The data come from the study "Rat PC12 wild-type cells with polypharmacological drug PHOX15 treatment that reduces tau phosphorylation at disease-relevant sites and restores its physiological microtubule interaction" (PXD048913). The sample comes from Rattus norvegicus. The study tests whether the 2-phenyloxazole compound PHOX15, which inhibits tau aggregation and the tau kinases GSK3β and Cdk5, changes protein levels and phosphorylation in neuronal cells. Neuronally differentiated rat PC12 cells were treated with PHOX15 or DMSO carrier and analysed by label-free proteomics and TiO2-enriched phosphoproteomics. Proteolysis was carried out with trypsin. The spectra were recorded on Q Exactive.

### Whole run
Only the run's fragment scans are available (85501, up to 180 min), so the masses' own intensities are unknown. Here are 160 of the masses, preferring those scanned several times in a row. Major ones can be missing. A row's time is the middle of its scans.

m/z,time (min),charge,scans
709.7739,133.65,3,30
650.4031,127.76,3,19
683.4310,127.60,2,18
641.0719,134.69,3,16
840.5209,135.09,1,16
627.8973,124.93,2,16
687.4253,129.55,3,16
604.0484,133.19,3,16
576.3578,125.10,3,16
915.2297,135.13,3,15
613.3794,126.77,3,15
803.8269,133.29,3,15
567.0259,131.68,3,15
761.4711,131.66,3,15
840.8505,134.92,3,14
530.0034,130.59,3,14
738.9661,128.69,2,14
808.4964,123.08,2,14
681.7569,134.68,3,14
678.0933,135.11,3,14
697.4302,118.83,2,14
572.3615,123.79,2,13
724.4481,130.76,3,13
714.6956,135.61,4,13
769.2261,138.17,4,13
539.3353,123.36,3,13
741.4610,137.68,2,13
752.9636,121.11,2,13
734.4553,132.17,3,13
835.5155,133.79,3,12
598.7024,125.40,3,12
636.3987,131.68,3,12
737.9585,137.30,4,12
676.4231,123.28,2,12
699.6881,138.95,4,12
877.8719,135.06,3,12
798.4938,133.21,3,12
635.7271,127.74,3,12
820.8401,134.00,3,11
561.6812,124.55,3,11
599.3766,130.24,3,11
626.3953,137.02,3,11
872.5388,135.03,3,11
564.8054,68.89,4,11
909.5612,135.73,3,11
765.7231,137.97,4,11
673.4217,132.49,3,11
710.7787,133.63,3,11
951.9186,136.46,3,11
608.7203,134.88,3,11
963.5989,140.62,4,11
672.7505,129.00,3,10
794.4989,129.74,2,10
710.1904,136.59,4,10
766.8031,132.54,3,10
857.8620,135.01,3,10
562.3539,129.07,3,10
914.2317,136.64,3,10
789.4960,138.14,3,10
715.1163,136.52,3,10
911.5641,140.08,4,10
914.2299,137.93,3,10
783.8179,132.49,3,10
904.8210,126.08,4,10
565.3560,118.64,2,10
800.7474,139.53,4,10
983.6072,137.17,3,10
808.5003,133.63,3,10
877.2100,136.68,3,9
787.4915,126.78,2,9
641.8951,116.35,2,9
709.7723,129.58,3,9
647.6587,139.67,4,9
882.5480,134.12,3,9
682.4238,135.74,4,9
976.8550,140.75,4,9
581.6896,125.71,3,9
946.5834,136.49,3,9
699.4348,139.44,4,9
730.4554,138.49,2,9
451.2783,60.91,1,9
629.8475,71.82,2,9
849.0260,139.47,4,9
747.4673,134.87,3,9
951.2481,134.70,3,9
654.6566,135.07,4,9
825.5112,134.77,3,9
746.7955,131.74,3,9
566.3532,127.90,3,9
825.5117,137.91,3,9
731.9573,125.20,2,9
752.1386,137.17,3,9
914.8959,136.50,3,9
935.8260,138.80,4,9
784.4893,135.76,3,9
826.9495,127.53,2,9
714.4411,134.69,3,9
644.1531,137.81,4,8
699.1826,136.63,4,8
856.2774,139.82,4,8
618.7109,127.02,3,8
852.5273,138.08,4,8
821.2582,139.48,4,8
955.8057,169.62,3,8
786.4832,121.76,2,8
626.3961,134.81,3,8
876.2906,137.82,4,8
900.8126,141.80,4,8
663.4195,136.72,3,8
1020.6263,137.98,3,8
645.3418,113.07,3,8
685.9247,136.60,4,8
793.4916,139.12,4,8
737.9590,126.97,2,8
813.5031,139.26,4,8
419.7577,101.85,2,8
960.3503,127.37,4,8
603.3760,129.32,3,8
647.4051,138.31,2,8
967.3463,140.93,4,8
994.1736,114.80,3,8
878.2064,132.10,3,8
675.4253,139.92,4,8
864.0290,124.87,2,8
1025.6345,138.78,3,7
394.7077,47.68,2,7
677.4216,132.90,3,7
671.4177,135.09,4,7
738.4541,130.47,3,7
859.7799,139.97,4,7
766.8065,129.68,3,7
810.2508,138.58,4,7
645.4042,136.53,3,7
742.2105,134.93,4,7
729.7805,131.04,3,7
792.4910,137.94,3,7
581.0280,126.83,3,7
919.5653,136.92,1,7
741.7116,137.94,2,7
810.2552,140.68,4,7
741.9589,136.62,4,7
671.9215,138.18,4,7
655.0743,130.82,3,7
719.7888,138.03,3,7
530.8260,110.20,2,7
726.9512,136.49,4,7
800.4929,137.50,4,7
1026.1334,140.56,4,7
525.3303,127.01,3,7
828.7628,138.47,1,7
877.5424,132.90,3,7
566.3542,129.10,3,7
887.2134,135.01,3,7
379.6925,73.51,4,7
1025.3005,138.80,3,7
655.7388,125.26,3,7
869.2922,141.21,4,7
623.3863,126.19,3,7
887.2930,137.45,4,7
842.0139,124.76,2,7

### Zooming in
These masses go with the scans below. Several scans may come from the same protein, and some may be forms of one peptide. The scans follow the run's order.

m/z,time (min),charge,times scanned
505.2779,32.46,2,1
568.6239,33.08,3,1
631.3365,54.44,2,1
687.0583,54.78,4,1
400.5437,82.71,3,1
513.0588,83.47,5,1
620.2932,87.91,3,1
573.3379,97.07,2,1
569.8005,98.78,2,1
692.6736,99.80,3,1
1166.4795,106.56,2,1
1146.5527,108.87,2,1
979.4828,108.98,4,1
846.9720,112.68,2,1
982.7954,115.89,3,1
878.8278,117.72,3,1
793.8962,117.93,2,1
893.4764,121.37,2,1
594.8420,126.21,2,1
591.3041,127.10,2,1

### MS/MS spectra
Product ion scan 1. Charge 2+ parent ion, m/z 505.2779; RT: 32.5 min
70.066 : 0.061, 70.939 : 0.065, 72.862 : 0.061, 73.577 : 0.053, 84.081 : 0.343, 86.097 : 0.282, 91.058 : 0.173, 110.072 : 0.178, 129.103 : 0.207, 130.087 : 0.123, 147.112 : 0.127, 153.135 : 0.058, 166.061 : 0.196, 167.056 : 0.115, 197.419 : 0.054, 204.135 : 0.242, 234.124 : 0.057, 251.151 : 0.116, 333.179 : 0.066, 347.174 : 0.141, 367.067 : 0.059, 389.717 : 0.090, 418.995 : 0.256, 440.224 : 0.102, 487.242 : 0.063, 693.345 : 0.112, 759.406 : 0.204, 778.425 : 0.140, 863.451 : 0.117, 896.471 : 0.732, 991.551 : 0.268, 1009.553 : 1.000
Putative peptide: IHDRGNIGK - fairly high
Marked peaks:
147.112: y1 +K
204.135: y2 +G
759.406: y7
896.471: y8 +H
251.151: b2 +IH
693.345: b6
347.174: b6(2+)
863.451: b8 +IG
129.103: y1-18
130.087: y1-17
440.224: y8-17(2+)
1009.553: precursor
84.081: Imm-K-17
86.097: Imm-L/I
110.072: Imm-H

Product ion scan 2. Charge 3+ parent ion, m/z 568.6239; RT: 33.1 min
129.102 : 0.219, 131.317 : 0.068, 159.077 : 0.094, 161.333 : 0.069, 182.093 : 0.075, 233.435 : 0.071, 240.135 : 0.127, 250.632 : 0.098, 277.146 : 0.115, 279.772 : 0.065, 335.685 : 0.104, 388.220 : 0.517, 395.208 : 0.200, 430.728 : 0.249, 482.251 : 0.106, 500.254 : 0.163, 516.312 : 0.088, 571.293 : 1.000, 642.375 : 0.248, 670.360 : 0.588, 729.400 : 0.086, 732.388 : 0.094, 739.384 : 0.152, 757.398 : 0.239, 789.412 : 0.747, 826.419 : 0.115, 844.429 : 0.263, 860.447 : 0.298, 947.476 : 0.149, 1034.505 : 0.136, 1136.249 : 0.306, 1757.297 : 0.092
Putative peptide: RQQSAVSSAGSEKPSGK - fairly high
Marked peaks:
388.220: y4
516.312: y5 +K
732.388: y7 +SE
789.412: y8 +G
395.208: y8(2+)
860.447: y9 +A
430.728: y9(2+)
947.476: y10 +S
1034.505: y11 +S
500.254: b4
250.632: b4(2+)
571.293: b5 +A
670.360: b6 +V
335.685: b6(2+)
757.398: b7 +S
844.429: b8 +S
129.102: y1-18
482.251: b4-18
277.146: b5-18(2+)
739.384: b7-18
826.419: b8-18
729.400: a7
159.077: internal SA

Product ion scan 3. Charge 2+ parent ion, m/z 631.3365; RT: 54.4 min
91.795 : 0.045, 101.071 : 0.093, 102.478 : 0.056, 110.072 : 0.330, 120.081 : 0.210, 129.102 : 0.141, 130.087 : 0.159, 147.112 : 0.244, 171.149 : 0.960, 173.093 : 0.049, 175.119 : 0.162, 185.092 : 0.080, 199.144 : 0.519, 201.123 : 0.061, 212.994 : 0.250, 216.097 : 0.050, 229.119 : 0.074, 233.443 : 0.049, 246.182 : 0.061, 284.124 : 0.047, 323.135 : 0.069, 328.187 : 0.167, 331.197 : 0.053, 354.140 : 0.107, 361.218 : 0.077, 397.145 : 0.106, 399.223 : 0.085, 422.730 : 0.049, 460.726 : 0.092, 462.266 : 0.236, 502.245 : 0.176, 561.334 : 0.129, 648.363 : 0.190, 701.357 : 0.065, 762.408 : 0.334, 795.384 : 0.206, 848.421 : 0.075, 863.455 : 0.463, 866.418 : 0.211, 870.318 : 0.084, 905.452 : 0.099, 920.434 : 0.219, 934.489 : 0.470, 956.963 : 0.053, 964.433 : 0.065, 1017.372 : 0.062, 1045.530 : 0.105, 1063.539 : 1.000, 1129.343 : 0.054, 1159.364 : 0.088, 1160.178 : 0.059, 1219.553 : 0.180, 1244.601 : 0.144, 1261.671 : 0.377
Putative peptide: VVEATNSVTSVR - fairly high
Marked peaks:
175.119: y1 +R
361.218: y3 +SV
462.266: y4 +T
561.334: y5 +V
648.363: y6 +S
762.408: y7 +N
863.455: y8 +T
934.489: y9 +A
1063.539: y10 +E
199.144: b2 +VV
328.187: b3 +E
399.223: b4 +A
1045.530: y10-18
171.149: a2
1261.671: precursor
173.093: internal AT
201.123: internal VT
216.097: internal TN
229.119: internal VE

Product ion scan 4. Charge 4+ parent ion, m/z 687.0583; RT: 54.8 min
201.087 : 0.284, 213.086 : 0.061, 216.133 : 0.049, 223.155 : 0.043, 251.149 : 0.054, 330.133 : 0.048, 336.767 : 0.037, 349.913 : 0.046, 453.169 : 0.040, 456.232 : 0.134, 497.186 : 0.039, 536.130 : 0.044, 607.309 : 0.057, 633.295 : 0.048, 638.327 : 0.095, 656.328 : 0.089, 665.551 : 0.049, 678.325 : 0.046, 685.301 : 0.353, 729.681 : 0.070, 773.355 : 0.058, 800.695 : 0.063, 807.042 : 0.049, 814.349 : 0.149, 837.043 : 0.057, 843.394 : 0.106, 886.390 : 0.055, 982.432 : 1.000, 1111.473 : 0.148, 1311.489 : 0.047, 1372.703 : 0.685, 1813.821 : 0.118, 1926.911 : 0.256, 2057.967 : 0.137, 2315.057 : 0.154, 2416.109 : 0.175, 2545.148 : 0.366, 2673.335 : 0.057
Putative peptide: AEETEQMIEKETSKEPAEGGDGSHR - fairly high
Marked peaks:
456.232: y4
685.301: y7 +GGD
814.349: y8 +E
982.432: y10 +PA
1111.473: y11 +E
1813.821: y17
1926.911: y18 +I
2057.967: y19 +M
2315.057: y21 +EQ
2416.109: y22 +T
2545.148: y23 +E
201.087: b2 +AE
330.133: b3 +E
216.133: internal SK

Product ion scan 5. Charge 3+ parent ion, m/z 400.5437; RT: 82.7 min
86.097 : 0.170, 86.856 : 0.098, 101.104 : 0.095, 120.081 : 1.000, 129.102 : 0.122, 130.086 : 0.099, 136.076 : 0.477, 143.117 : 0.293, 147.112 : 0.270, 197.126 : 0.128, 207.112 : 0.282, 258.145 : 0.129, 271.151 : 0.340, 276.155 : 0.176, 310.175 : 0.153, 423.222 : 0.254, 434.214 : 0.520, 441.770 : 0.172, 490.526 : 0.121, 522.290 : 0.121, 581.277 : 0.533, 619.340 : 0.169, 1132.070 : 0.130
Putative peptide: NRYFPVFEK - high
Marked peaks:
147.112: y1 +K
276.155: y2 +E
423.222: y3 +F
522.290: y4 +V
619.340: y5 +P
310.175: y5(2+)
271.151: b2 +NR
434.214: b3 +Y
581.277: b4 +F
129.102: y1-18
130.086: y1-17
258.145: y2-18
197.126: internal PV
120.081: Imm-F
136.076: Imm-Y

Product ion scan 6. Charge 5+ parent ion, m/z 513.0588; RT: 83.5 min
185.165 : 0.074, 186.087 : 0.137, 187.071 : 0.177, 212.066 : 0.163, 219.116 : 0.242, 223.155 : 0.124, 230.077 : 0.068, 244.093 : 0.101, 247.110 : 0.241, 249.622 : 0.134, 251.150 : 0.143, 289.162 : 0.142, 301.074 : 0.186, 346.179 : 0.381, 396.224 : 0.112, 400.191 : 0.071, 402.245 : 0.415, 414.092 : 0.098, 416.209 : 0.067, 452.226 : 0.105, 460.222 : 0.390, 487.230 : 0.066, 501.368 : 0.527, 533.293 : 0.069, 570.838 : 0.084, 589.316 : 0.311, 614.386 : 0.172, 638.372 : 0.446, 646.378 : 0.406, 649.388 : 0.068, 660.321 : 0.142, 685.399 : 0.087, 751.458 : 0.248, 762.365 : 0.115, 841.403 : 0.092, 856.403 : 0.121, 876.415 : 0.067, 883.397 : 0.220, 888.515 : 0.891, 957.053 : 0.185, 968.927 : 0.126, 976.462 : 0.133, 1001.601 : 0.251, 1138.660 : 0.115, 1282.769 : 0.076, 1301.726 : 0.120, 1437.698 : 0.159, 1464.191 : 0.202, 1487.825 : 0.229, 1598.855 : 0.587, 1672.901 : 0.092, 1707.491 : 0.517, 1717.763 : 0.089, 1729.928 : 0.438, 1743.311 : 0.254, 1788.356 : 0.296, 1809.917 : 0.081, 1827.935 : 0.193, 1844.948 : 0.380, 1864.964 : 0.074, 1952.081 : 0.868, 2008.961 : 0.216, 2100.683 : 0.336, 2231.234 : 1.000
Putative peptide: M(ox)VVNEGADGGQSVYHIHLHVLGGR - high
Marked peaks:
289.162: y3 +GGR
402.245: y4 +L
638.372: y6 +HV
751.458: y7 +L
888.515: y8 +H
1001.601: y9 +I
1138.660: y10 +H
1301.726: y11 +Y
1487.825: y13 +SV
1672.901: y15 +GQ
1729.928: y16 +G
1844.948: y17 +D
247.110: b2 +M(ox)V
346.179: b3 +V
460.222: b4 +N
1598.855: y14-17
1827.935: y17-17
396.224: b4-64
219.116: a2
230.077: internal DGG
244.093: internal GAD
487.230: internal SVYH

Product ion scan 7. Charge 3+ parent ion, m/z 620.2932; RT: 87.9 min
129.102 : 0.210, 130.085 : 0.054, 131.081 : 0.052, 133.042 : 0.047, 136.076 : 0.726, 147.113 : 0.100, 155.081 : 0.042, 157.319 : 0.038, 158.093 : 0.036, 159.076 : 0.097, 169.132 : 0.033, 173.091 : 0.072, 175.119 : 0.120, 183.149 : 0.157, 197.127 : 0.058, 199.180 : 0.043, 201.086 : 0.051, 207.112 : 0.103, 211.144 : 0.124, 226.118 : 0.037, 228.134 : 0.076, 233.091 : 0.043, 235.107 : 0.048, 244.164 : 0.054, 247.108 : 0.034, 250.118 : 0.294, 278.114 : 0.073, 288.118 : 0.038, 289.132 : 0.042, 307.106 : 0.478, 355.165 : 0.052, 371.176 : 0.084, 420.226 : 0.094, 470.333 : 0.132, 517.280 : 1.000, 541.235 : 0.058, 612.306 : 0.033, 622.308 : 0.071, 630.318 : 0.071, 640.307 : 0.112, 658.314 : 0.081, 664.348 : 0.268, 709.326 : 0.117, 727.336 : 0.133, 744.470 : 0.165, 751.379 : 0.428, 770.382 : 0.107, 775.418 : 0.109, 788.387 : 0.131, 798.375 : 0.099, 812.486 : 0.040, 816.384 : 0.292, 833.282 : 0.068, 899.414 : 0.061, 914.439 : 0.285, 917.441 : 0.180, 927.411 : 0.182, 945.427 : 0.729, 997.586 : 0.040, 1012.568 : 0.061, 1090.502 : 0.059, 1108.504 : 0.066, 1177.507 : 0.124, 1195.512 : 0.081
Putative peptide: ETDRGVSAEYSFPLC(cam)K - high
Marked peaks:
147.113: y1 +K
420.226: y3 +LC(cam)
517.280: y4 +P
664.348: y5 +F
751.379: y6 +S
914.439: y7 +Y
658.314: b6
816.384: b8 +SA
945.427: b9 +E
1195.512: b11 +YS
129.102: y1-18
130.085: y1-17
289.132: y2-18
541.235: b5-18
640.307: b6-18
727.336: b7-18
798.375: b8-18
927.411: b9-18
1177.507: b11-18
630.318: a6
788.387: a8
131.081: internal SA-28
159.076: internal SA
173.091: internal AE-28
183.149: internal PL-28
201.086: internal AE
207.112: internal SF-28
211.144: internal PL
235.107: internal SF
288.118: internal SAE
371.176: internal PLC(cam)
133.042: Imm-C(cam)
136.076: Imm-Y

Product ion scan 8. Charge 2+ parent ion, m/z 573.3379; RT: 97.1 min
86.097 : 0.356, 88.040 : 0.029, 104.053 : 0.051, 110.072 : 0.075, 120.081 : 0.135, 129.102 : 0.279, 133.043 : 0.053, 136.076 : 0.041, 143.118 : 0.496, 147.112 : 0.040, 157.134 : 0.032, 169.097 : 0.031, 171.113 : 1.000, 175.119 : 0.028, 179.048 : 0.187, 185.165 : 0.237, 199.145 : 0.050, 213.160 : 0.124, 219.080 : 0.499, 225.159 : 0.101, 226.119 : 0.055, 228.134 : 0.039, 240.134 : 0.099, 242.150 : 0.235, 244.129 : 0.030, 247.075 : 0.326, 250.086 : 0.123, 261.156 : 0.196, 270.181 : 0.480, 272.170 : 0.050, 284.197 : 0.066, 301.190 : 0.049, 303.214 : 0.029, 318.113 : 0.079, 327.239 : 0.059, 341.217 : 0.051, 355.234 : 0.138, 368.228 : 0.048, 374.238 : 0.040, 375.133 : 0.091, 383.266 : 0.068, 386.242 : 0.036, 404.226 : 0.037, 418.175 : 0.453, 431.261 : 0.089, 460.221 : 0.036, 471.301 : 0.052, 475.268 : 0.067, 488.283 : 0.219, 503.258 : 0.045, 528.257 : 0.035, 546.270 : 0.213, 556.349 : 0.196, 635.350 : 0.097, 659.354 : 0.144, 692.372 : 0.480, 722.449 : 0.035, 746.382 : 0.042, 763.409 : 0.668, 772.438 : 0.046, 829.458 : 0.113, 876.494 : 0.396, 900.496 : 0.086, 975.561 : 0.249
Putative peptide: AVVLAGFGGLNK - high
Marked peaks:
147.112: y1 +K
261.156: y2 +N
374.238: y3 +L
431.261: y4 +G
488.283: y5 +G
635.350: y6 +F
692.372: y7 +G
763.409: y8 +A
876.494: y9 +L
975.561: y10 +V
171.113: b2 +AV
270.181: b3 +V
383.266: b4 +L
772.438: b9
129.102: y1-18
244.129: y2-17
746.382: y8-17
143.118: a2
185.165: internal VL-28
199.145: internal VV
213.160: internal VL
228.134: internal LN
242.150: internal LAG
284.197: internal VLA
341.217: internal VLAG
86.097: Imm-L/I
120.081: Imm-F

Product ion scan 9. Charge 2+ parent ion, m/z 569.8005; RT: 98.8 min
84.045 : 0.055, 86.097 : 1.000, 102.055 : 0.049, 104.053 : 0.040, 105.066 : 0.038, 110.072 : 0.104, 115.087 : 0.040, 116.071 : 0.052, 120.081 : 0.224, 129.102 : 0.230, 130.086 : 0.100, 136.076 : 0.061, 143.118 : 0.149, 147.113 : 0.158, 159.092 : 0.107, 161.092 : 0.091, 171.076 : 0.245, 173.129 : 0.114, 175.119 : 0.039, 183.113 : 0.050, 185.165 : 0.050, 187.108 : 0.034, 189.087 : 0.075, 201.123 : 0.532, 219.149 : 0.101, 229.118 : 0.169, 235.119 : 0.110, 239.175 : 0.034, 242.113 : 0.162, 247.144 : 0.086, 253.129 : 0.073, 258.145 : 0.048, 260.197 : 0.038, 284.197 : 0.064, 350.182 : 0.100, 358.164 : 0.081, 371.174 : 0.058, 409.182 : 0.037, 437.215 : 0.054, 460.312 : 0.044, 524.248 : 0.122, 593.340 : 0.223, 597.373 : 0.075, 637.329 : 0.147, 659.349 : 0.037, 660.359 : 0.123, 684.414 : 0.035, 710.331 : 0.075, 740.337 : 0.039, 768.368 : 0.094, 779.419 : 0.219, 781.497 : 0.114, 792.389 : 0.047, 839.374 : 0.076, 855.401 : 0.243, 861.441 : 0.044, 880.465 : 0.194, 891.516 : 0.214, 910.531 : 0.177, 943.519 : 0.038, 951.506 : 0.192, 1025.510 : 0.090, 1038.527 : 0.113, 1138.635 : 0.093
Putative peptide: LGLSMLSSPHP - high
Marked peaks:
116.071: y1 +P
253.129: y2 +H
350.182: y3 +P
437.215: y4 +S
524.248: y5 +S
637.329: y6 +L
768.368: y7 +M
855.401: y8 +S
1025.510: y10 +GL
284.197: b3 +LGL
235.119: y2-18
143.118: a2
258.145: internal GLS
409.182: internal SSPH
86.097: Imm-L/I
104.053: Imm-M
110.072: Imm-H
Further peaks fit a co-eluting peptide: DLEALHSLLK, 2+, precursor 569.83. Ions: y1 147.113, b2 229.118, y2 260.197, y4 460.312, y5 597.373, y7 781.497, y8 910.531

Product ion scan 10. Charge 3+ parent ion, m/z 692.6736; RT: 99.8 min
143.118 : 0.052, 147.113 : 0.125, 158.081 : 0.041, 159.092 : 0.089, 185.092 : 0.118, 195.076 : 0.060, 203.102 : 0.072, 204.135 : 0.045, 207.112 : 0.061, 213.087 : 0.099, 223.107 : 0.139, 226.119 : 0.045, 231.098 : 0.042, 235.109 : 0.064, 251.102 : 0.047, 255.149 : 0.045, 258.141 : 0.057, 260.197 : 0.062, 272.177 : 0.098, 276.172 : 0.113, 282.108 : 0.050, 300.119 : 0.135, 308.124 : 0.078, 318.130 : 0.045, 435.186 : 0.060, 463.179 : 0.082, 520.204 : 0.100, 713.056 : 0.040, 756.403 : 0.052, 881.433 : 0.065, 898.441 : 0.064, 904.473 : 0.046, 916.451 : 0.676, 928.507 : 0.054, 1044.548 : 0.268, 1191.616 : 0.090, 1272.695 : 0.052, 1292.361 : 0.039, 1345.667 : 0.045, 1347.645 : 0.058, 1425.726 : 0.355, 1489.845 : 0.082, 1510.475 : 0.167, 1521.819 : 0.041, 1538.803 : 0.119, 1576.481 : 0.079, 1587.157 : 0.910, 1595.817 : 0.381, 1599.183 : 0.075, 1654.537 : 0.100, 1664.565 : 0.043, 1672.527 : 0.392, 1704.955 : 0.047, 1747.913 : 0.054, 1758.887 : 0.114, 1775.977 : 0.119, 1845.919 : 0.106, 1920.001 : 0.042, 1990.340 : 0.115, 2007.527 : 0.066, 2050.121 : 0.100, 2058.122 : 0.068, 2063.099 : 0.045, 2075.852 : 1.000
Putative peptide: ETSYGLSFFKPQPGNFEK - high
Marked peaks:
147.113: y1 +K
916.451: y8
1044.548: y9 +K
1191.616: y10 +F
1425.726: y12 +SF
1538.803: y13 +L
1595.817: y14 +G
1758.887: y15 +Y
1845.919: y16 +S
231.098: b2 +ET
318.130: b3 +S
898.441: y8-18
213.087: b2-18
300.119: b3-18
463.179: b4-18
520.204: b5-18
203.102: a2
308.124: internal SYG

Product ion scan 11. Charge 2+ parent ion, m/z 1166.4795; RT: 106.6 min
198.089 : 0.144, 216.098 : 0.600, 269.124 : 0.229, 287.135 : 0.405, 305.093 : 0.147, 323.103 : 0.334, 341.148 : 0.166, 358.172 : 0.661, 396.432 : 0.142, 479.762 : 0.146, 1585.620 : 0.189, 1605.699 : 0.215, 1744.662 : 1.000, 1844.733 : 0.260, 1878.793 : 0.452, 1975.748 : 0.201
Putative peptide: NTAAMVC(cam)SLENREEC(cam)LMC(cam)GS - fairly high
Marked peaks:
323.103: y3 +C(cam)GS
1744.662: y14
216.098: b2 +NT
287.135: b3 +A
358.172: b4 +A
1605.699: b14
305.093: y3-18
198.089: b2-18
269.124: b3-18
341.148: b4-17

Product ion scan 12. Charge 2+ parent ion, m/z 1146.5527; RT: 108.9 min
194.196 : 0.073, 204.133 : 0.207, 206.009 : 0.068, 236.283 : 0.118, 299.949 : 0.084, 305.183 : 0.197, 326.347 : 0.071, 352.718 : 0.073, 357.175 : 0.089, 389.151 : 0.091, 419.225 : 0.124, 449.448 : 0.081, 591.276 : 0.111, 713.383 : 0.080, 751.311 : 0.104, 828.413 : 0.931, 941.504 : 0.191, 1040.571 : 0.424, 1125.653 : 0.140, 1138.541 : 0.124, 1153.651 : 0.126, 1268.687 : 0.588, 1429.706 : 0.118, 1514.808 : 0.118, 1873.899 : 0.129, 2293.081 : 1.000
Putative peptide: RISAEGVDIVLDC(cam)LC(cam)GDNTGK - high
Marked peaks:
204.133: y2 +GK
305.183: y3 +T
419.225: y4 +N
591.276: y6 +GD
751.311: y7 +C(cam)
713.383: b7
828.413: b8 +D
941.504: b9 +I
1040.571: b10 +V
1153.651: b11 +L
1268.687: b12 +D
1873.899: b17
357.175: internal AEGV
389.151: internal LDC(cam)

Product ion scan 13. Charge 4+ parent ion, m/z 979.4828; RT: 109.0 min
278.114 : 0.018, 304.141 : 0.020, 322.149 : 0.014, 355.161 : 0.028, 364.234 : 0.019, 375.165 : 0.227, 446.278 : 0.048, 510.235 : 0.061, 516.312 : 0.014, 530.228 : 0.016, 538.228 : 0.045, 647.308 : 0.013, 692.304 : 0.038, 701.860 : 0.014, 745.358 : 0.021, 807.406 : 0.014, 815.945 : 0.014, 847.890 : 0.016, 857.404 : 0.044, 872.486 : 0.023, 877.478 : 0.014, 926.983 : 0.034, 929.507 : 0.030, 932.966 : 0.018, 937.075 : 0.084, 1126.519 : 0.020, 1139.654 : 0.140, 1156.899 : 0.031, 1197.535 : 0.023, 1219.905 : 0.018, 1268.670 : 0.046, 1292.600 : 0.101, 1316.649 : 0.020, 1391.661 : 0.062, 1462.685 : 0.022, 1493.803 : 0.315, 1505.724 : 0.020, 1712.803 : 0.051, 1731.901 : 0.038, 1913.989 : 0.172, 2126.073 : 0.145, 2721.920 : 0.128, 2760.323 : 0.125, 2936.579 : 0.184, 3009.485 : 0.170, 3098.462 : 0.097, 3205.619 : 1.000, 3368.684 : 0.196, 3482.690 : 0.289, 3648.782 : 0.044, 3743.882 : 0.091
Putative peptide: ATPYNYPVPVRDNGNMPDVPSHPQEPLGPSLEWLK - low; or ATPYNYPVPVRDNGNMPDVPSHPQEPLGPSLEWIK - low
Marked peaks under the best match:
446.278: y3 +WLK
872.486: y7
929.507: y8 +G
1139.654: y10 +PL
1268.670: y11 +E
1493.803: y13 +PQ
815.945: y14(2+) +H
1913.989: y17 +VPS
2126.073: y19 +PD
3009.485: y27
3205.619: y29 +PV
3368.684: y30 +Y
3482.690: y31 +N
807.406: y14-17(2+)
530.228: b5-17
692.304: b6-18
278.114: internal YN
304.141: internal PSH-18
322.149: internal PSH
355.161: internal PQE
375.165: internal PYN
538.228: internal PYNY

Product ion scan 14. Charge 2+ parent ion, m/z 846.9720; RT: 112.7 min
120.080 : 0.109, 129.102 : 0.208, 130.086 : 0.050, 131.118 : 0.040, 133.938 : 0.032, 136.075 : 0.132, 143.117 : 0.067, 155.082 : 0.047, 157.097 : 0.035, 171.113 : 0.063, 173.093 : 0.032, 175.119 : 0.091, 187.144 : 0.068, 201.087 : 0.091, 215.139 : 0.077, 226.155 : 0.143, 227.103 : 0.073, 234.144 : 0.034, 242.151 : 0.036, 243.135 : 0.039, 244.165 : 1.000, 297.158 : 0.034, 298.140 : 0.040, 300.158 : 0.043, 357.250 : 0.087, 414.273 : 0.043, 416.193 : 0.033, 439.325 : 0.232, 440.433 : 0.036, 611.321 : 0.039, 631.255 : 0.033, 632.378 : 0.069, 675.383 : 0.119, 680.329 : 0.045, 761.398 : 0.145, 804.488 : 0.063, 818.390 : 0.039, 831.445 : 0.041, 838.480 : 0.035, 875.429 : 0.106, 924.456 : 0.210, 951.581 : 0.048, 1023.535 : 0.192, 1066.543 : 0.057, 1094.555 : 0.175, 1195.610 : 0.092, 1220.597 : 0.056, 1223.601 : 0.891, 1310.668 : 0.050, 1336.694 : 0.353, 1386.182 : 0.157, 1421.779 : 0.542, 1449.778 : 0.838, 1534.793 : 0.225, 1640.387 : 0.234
Putative peptide: RLSAFGEYVAEILPK - fairly high; or RLASFGEYVAEILPK - very low
Marked peaks under the best match:
244.165: y2 +PK
357.250: y3 +L
761.398: b7
924.456: b8 +Y
1023.535: b9 +V
1094.555: b10 +A
1223.601: b11 +E
1336.694: b12 +I
1449.778: b13 +L
129.102: y1-18
130.086: y1-17
226.155: y2-18
1195.610: a11
1421.779: a13
143.117: internal VA-28
171.113: internal VA
173.093: internal AE-28
201.087: internal AE
215.139: internal EI-28
243.135: internal EI
300.158: internal VAE
120.080: Imm-F
136.075: Imm-Y

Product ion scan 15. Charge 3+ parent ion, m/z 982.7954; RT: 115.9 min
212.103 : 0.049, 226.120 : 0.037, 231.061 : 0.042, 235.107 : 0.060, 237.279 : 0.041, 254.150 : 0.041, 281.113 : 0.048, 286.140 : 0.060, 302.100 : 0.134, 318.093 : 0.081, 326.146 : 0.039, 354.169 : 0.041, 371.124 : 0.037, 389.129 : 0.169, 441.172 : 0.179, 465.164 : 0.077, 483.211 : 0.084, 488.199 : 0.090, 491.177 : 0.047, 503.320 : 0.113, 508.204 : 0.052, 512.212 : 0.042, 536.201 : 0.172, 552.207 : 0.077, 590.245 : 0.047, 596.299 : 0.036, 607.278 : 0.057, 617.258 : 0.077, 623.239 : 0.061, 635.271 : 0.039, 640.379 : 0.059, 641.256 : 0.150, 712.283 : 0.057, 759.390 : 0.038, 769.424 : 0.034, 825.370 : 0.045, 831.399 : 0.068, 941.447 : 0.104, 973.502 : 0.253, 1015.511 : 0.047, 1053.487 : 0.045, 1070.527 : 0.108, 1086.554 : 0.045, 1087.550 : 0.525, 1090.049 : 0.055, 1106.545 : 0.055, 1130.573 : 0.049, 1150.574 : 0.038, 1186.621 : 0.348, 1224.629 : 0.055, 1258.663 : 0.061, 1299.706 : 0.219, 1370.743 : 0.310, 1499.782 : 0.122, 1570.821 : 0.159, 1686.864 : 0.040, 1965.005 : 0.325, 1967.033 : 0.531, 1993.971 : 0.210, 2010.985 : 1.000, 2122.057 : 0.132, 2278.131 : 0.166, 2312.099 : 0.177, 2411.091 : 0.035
Putative peptide: FSDDAVTAEPNNDAEALVNGFEHSGLVK - high
Marked peaks:
503.320: y5
640.379: y6 +H
769.424: y7 +E
973.502: y9 +GF
1087.550: y10 +N
1186.621: y11 +V
1299.706: y12 +L
1370.743: y13 +A
1499.782: y14 +E
1570.821: y15 +A
2010.985: y19
1070.527: y20(2+) +E
2312.099: y22 +TA
235.107: b2 +FS
465.164: b4 +DD
536.201: b5 +A
635.271: b6 +V
1993.971: y19-17
2122.057: y20-18
617.258: b6-18
508.204: a5
212.103: internal PN
231.061: internal DD
286.140: internal DAV
302.100: internal DDA
318.093: internal SDD
326.146: internal PNN
389.129: internal SDDA
441.172: internal PNND
512.212: internal PNNDA
641.256: internal PNNDAE

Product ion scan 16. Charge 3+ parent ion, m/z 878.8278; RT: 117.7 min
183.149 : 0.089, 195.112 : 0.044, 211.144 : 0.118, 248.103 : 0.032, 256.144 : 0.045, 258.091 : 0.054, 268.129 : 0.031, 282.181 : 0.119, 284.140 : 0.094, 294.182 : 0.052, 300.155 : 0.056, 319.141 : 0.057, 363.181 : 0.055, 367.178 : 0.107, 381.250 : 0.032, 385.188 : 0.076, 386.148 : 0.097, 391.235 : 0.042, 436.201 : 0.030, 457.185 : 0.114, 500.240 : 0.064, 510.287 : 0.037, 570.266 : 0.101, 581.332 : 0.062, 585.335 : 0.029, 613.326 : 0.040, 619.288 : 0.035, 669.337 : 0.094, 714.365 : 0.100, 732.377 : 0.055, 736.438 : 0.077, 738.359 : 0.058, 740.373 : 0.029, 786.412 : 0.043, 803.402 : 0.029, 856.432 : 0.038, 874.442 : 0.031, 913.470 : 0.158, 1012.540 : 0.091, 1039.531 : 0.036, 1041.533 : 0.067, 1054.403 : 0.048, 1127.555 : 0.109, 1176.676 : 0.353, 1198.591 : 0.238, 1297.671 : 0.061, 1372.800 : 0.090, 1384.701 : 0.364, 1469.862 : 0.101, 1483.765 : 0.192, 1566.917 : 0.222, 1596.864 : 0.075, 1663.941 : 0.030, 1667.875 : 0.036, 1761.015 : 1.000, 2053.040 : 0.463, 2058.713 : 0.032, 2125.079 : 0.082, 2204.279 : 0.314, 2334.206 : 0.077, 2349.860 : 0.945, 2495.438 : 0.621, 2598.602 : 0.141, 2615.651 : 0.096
Putative peptide: AAPWTSFLPPPPPVPGAGLGPGKPGLR - fairly high
Marked peaks:
391.235: y8(2+)
1176.676: y13
1372.800: y15 +PV
1469.862: y16 +P
1566.917: y17 +P
1663.941: y18 +P
1761.015: y19 +P
874.442: b8
856.432: b8-18
294.182: internal PPV
367.178: internal PWT-18
385.188: internal PWT
585.335: internal PPPPPV
619.288: internal PWTSF
Further peaks fit a co-eluting peptide: VAEPLAPC(cam)QALVSVADVQATLHGMR, 3+, precursor 878.45. Ions: b3 300.155, y3 363.181, y4 500.240, b5 510.287, y6 714.365, y10 1127.555, y11 1198.591, y12 1297.671, y13 1384.701, y14 1483.765, y16 1667.875, y22 2334.206

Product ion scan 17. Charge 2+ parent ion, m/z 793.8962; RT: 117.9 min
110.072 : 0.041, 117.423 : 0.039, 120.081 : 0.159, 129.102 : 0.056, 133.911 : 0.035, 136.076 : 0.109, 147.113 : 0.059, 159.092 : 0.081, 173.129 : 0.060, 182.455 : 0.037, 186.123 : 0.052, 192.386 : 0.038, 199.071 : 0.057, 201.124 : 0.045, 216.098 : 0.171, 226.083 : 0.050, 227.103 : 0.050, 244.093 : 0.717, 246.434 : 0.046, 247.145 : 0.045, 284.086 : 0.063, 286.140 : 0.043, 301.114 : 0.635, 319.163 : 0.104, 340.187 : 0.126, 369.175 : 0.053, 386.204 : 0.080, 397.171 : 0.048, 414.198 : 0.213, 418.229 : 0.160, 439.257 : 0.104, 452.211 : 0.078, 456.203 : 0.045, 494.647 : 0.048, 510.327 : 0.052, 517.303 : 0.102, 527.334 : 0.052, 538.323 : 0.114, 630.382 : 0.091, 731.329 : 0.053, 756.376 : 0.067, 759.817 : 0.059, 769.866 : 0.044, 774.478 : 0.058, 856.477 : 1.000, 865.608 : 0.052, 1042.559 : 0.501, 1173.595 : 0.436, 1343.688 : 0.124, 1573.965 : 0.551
Putative peptide: NEGLMWPELVVGDK - high
Marked peaks:
147.113: y1 +K
319.163: y3 +GD
418.229: y4 +V
517.303: y5 +V
630.382: y6 +L
856.477: y8 +PE
1042.559: y9 +W
1173.595: y10 +M
244.093: b2 +NE
301.114: b3 +G
414.198: b4 +L
129.102: y1-18
226.083: b2-18
284.086: b3-17
397.171: b4-17
216.098: a2
386.204: a4
227.103: internal PE
340.187: internal PEL
439.257: internal PELV
538.323: internal PELVV
159.092: Imm-W

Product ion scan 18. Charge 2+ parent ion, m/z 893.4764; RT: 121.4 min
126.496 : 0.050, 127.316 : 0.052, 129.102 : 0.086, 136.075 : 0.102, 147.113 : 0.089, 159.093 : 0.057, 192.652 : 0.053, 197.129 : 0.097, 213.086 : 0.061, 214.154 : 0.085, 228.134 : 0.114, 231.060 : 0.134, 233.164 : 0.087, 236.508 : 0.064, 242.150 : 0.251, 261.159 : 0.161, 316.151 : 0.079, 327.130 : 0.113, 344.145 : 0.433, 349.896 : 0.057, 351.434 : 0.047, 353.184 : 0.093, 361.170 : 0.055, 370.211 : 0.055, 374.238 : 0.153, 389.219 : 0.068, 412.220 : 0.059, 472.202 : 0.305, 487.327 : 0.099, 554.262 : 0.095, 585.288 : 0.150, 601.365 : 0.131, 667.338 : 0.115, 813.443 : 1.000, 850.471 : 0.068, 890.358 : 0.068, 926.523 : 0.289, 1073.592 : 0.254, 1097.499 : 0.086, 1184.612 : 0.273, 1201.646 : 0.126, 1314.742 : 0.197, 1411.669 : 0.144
Putative peptide: DDIQIQFLPDNINIK - high
Marked peaks:
147.113: y1 +K
374.238: y3 +NI
487.327: y4 +I
601.365: y5 +N
813.443: y7 +PD
926.523: y8 +L
1073.592: y9 +F
1201.646: y10 +Q
1314.742: y11 +I
231.060: b2 +DD
344.145: b3 +I
472.202: b4 +Q
585.288: b5 +I
129.102: y1-18
1184.612: y10-17
316.151: a3
213.086: internal PD
214.154: internal IQ-28
228.134: internal NI
233.164: internal FL-28
242.150: internal IQ
261.159: internal FL
327.130: internal PDN
389.219: internal IQF
667.338: internal PDNINI

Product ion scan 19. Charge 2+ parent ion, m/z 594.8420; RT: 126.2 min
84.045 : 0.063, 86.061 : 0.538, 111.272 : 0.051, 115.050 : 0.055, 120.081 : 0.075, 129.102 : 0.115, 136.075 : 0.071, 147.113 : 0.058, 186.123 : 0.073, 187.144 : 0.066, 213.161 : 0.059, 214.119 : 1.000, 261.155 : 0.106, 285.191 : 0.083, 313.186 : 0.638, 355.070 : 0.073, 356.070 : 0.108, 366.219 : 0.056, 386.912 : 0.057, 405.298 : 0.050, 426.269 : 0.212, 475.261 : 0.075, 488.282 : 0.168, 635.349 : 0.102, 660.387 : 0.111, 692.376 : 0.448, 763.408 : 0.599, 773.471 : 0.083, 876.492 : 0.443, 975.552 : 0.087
Against scan 8, this peptide measures about 43.01 Da heavier. Recurring here: that scan's y1, y2, y5, y6, y7, y8, y9 and y10. Moved by the same mass: scan 8's b2 to 214.119, b3 to 313.186, b4 to 426.269.
Putative peptide: (carb)-AVVLAGFGGLNK - fairly high
Marked peaks:
147.113: y1 +K
261.155: y2 +N
488.282: y5 +GGL
635.349: y6 +F
692.376: y7 +G
763.408: y8 +A
876.492: y9 +L
975.552: y10 +V
115.050: b1 +(carb)-A
214.119: b2 +V
313.186: b3 +V
426.269: b4 +L
129.102: y1-18
186.123: a2
285.191: a3
213.161: internal VL
120.081: Imm-F

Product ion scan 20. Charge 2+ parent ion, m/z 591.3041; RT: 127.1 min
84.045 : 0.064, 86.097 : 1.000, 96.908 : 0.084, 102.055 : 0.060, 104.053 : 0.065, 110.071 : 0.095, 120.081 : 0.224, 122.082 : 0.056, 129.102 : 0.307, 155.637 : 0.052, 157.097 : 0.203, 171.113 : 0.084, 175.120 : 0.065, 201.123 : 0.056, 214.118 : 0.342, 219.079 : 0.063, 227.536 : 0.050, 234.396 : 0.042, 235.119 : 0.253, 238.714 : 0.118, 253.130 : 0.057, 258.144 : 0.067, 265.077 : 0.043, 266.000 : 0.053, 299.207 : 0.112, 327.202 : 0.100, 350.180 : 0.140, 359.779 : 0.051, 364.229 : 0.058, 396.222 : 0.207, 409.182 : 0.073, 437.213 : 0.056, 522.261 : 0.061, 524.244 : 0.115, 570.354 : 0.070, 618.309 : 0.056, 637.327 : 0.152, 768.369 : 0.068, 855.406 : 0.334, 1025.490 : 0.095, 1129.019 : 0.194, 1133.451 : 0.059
Relative to scan 9, the neutral mass is about 43.01 Da heavier. Recurring here: scan 9's y2, y3, y4, y5, y6, y7 and y8. Moved by the same mass: scan 9's b3 to 327.202.
Putative peptide: (carb)-LGLSMLSSPHP - fairly high
Marked peaks:
253.130: y2 +HP
350.180: y3 +P
437.213: y4 +S
524.244: y5 +S
637.327: y6 +L
768.369: y7 +M
855.406: y8 +S
157.097: b1 +(carb)-L
214.118: b2 +G
327.202: b3 +L
235.119: y2-18
396.222: b4-18
129.102: a1
299.207: a3
171.113: internal GL
201.123: internal LS
219.079: internal SM
258.144: internal GLS
409.182: internal SSPH
86.097: Imm-L/I
104.053: Imm-M
110.071: Imm-H

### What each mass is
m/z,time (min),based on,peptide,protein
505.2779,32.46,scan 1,IHDRGNIGK,Vat1l
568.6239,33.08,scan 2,RQQSAVSSAGSEKPSGK,Atrx
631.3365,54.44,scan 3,VVEATNSVTSVR,Atrx
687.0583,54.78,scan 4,AEETEQMIEKETSKEPAEGGDGSHR,Vat1l
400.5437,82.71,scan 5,NRYFPVFEK,Gsta4
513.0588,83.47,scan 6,M(ox)VVNEGADGGQSVYHIHLHVLGGR,Hint1
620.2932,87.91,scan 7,ETDRGVSAEYSFPLC(cam)K,Samm50
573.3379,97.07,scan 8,AVVLAGFGGLNK,Vat1l
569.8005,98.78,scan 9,LGLSMLSSPHP,Tmem14c
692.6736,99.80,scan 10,ETSYGLSFFKPQPGNFEK,Samm50
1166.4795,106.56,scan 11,NTAAMVC(cam)SLENREEC(cam)LMC(cam)GS,Rrm1
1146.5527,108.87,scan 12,RISAEGVDIVLDC(cam)LC(cam)GDNTGK,Vat1l
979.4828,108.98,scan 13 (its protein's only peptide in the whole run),ATPYNYPVPVRDNGNMPDVPSHPQEPLGPSLEWLK (I or L uncertain),Ndufa3 (rests on one peptide)
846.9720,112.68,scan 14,RLSAFGEYVAEILPK,Ndufs3
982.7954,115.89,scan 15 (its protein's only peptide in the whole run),FSDDAVTAEPNNDAEALVNGFEHSGLVK,Bicd2 (rests on one peptide)
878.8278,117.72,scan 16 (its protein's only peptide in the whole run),AAPWTSFLPPPPPVPGAGLGPGKPGLR,Smn1 (rests on one peptide)
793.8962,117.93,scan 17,NEGLMWPELVVGDK,Nudcd1
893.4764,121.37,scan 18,DDIQIQFLPDNINIK,Nudcd1
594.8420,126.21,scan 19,(carb)-AVVLAGFGGLNK,Vat1l
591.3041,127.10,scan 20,(carb)-LGLSMLSSPHP,Tmem14c

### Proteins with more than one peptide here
- Scans 1, 4, 8, 12 and 19: 4 peptides of Vesicle amine transport 1-like (Vat1l, M0R3N4). These scans cover residues 9-33, 42-53, 239-259 and 365-373 of its 417 residues.
- Scans 2 and 3: 2 peptides of Transcriptional regulator ATRX (Atrx, A0A8I6GFB1). These scans cover residues 897-913 and 2314-2325 of its 2471 residues.
- Scans 7 and 10: 2 peptides of Sorting and assembly machinery component 50 homolog (Samm50, Q6AXV4). These scans cover residues 169-186 and 206-221 of its 469 residues.
- Scans 17 and 18: 2 peptides of NudC domain-containing protein 1 (Nudcd1, A0A9K3Y8F7). These scans cover residues 297-311 and 349-362 of its 580 residues.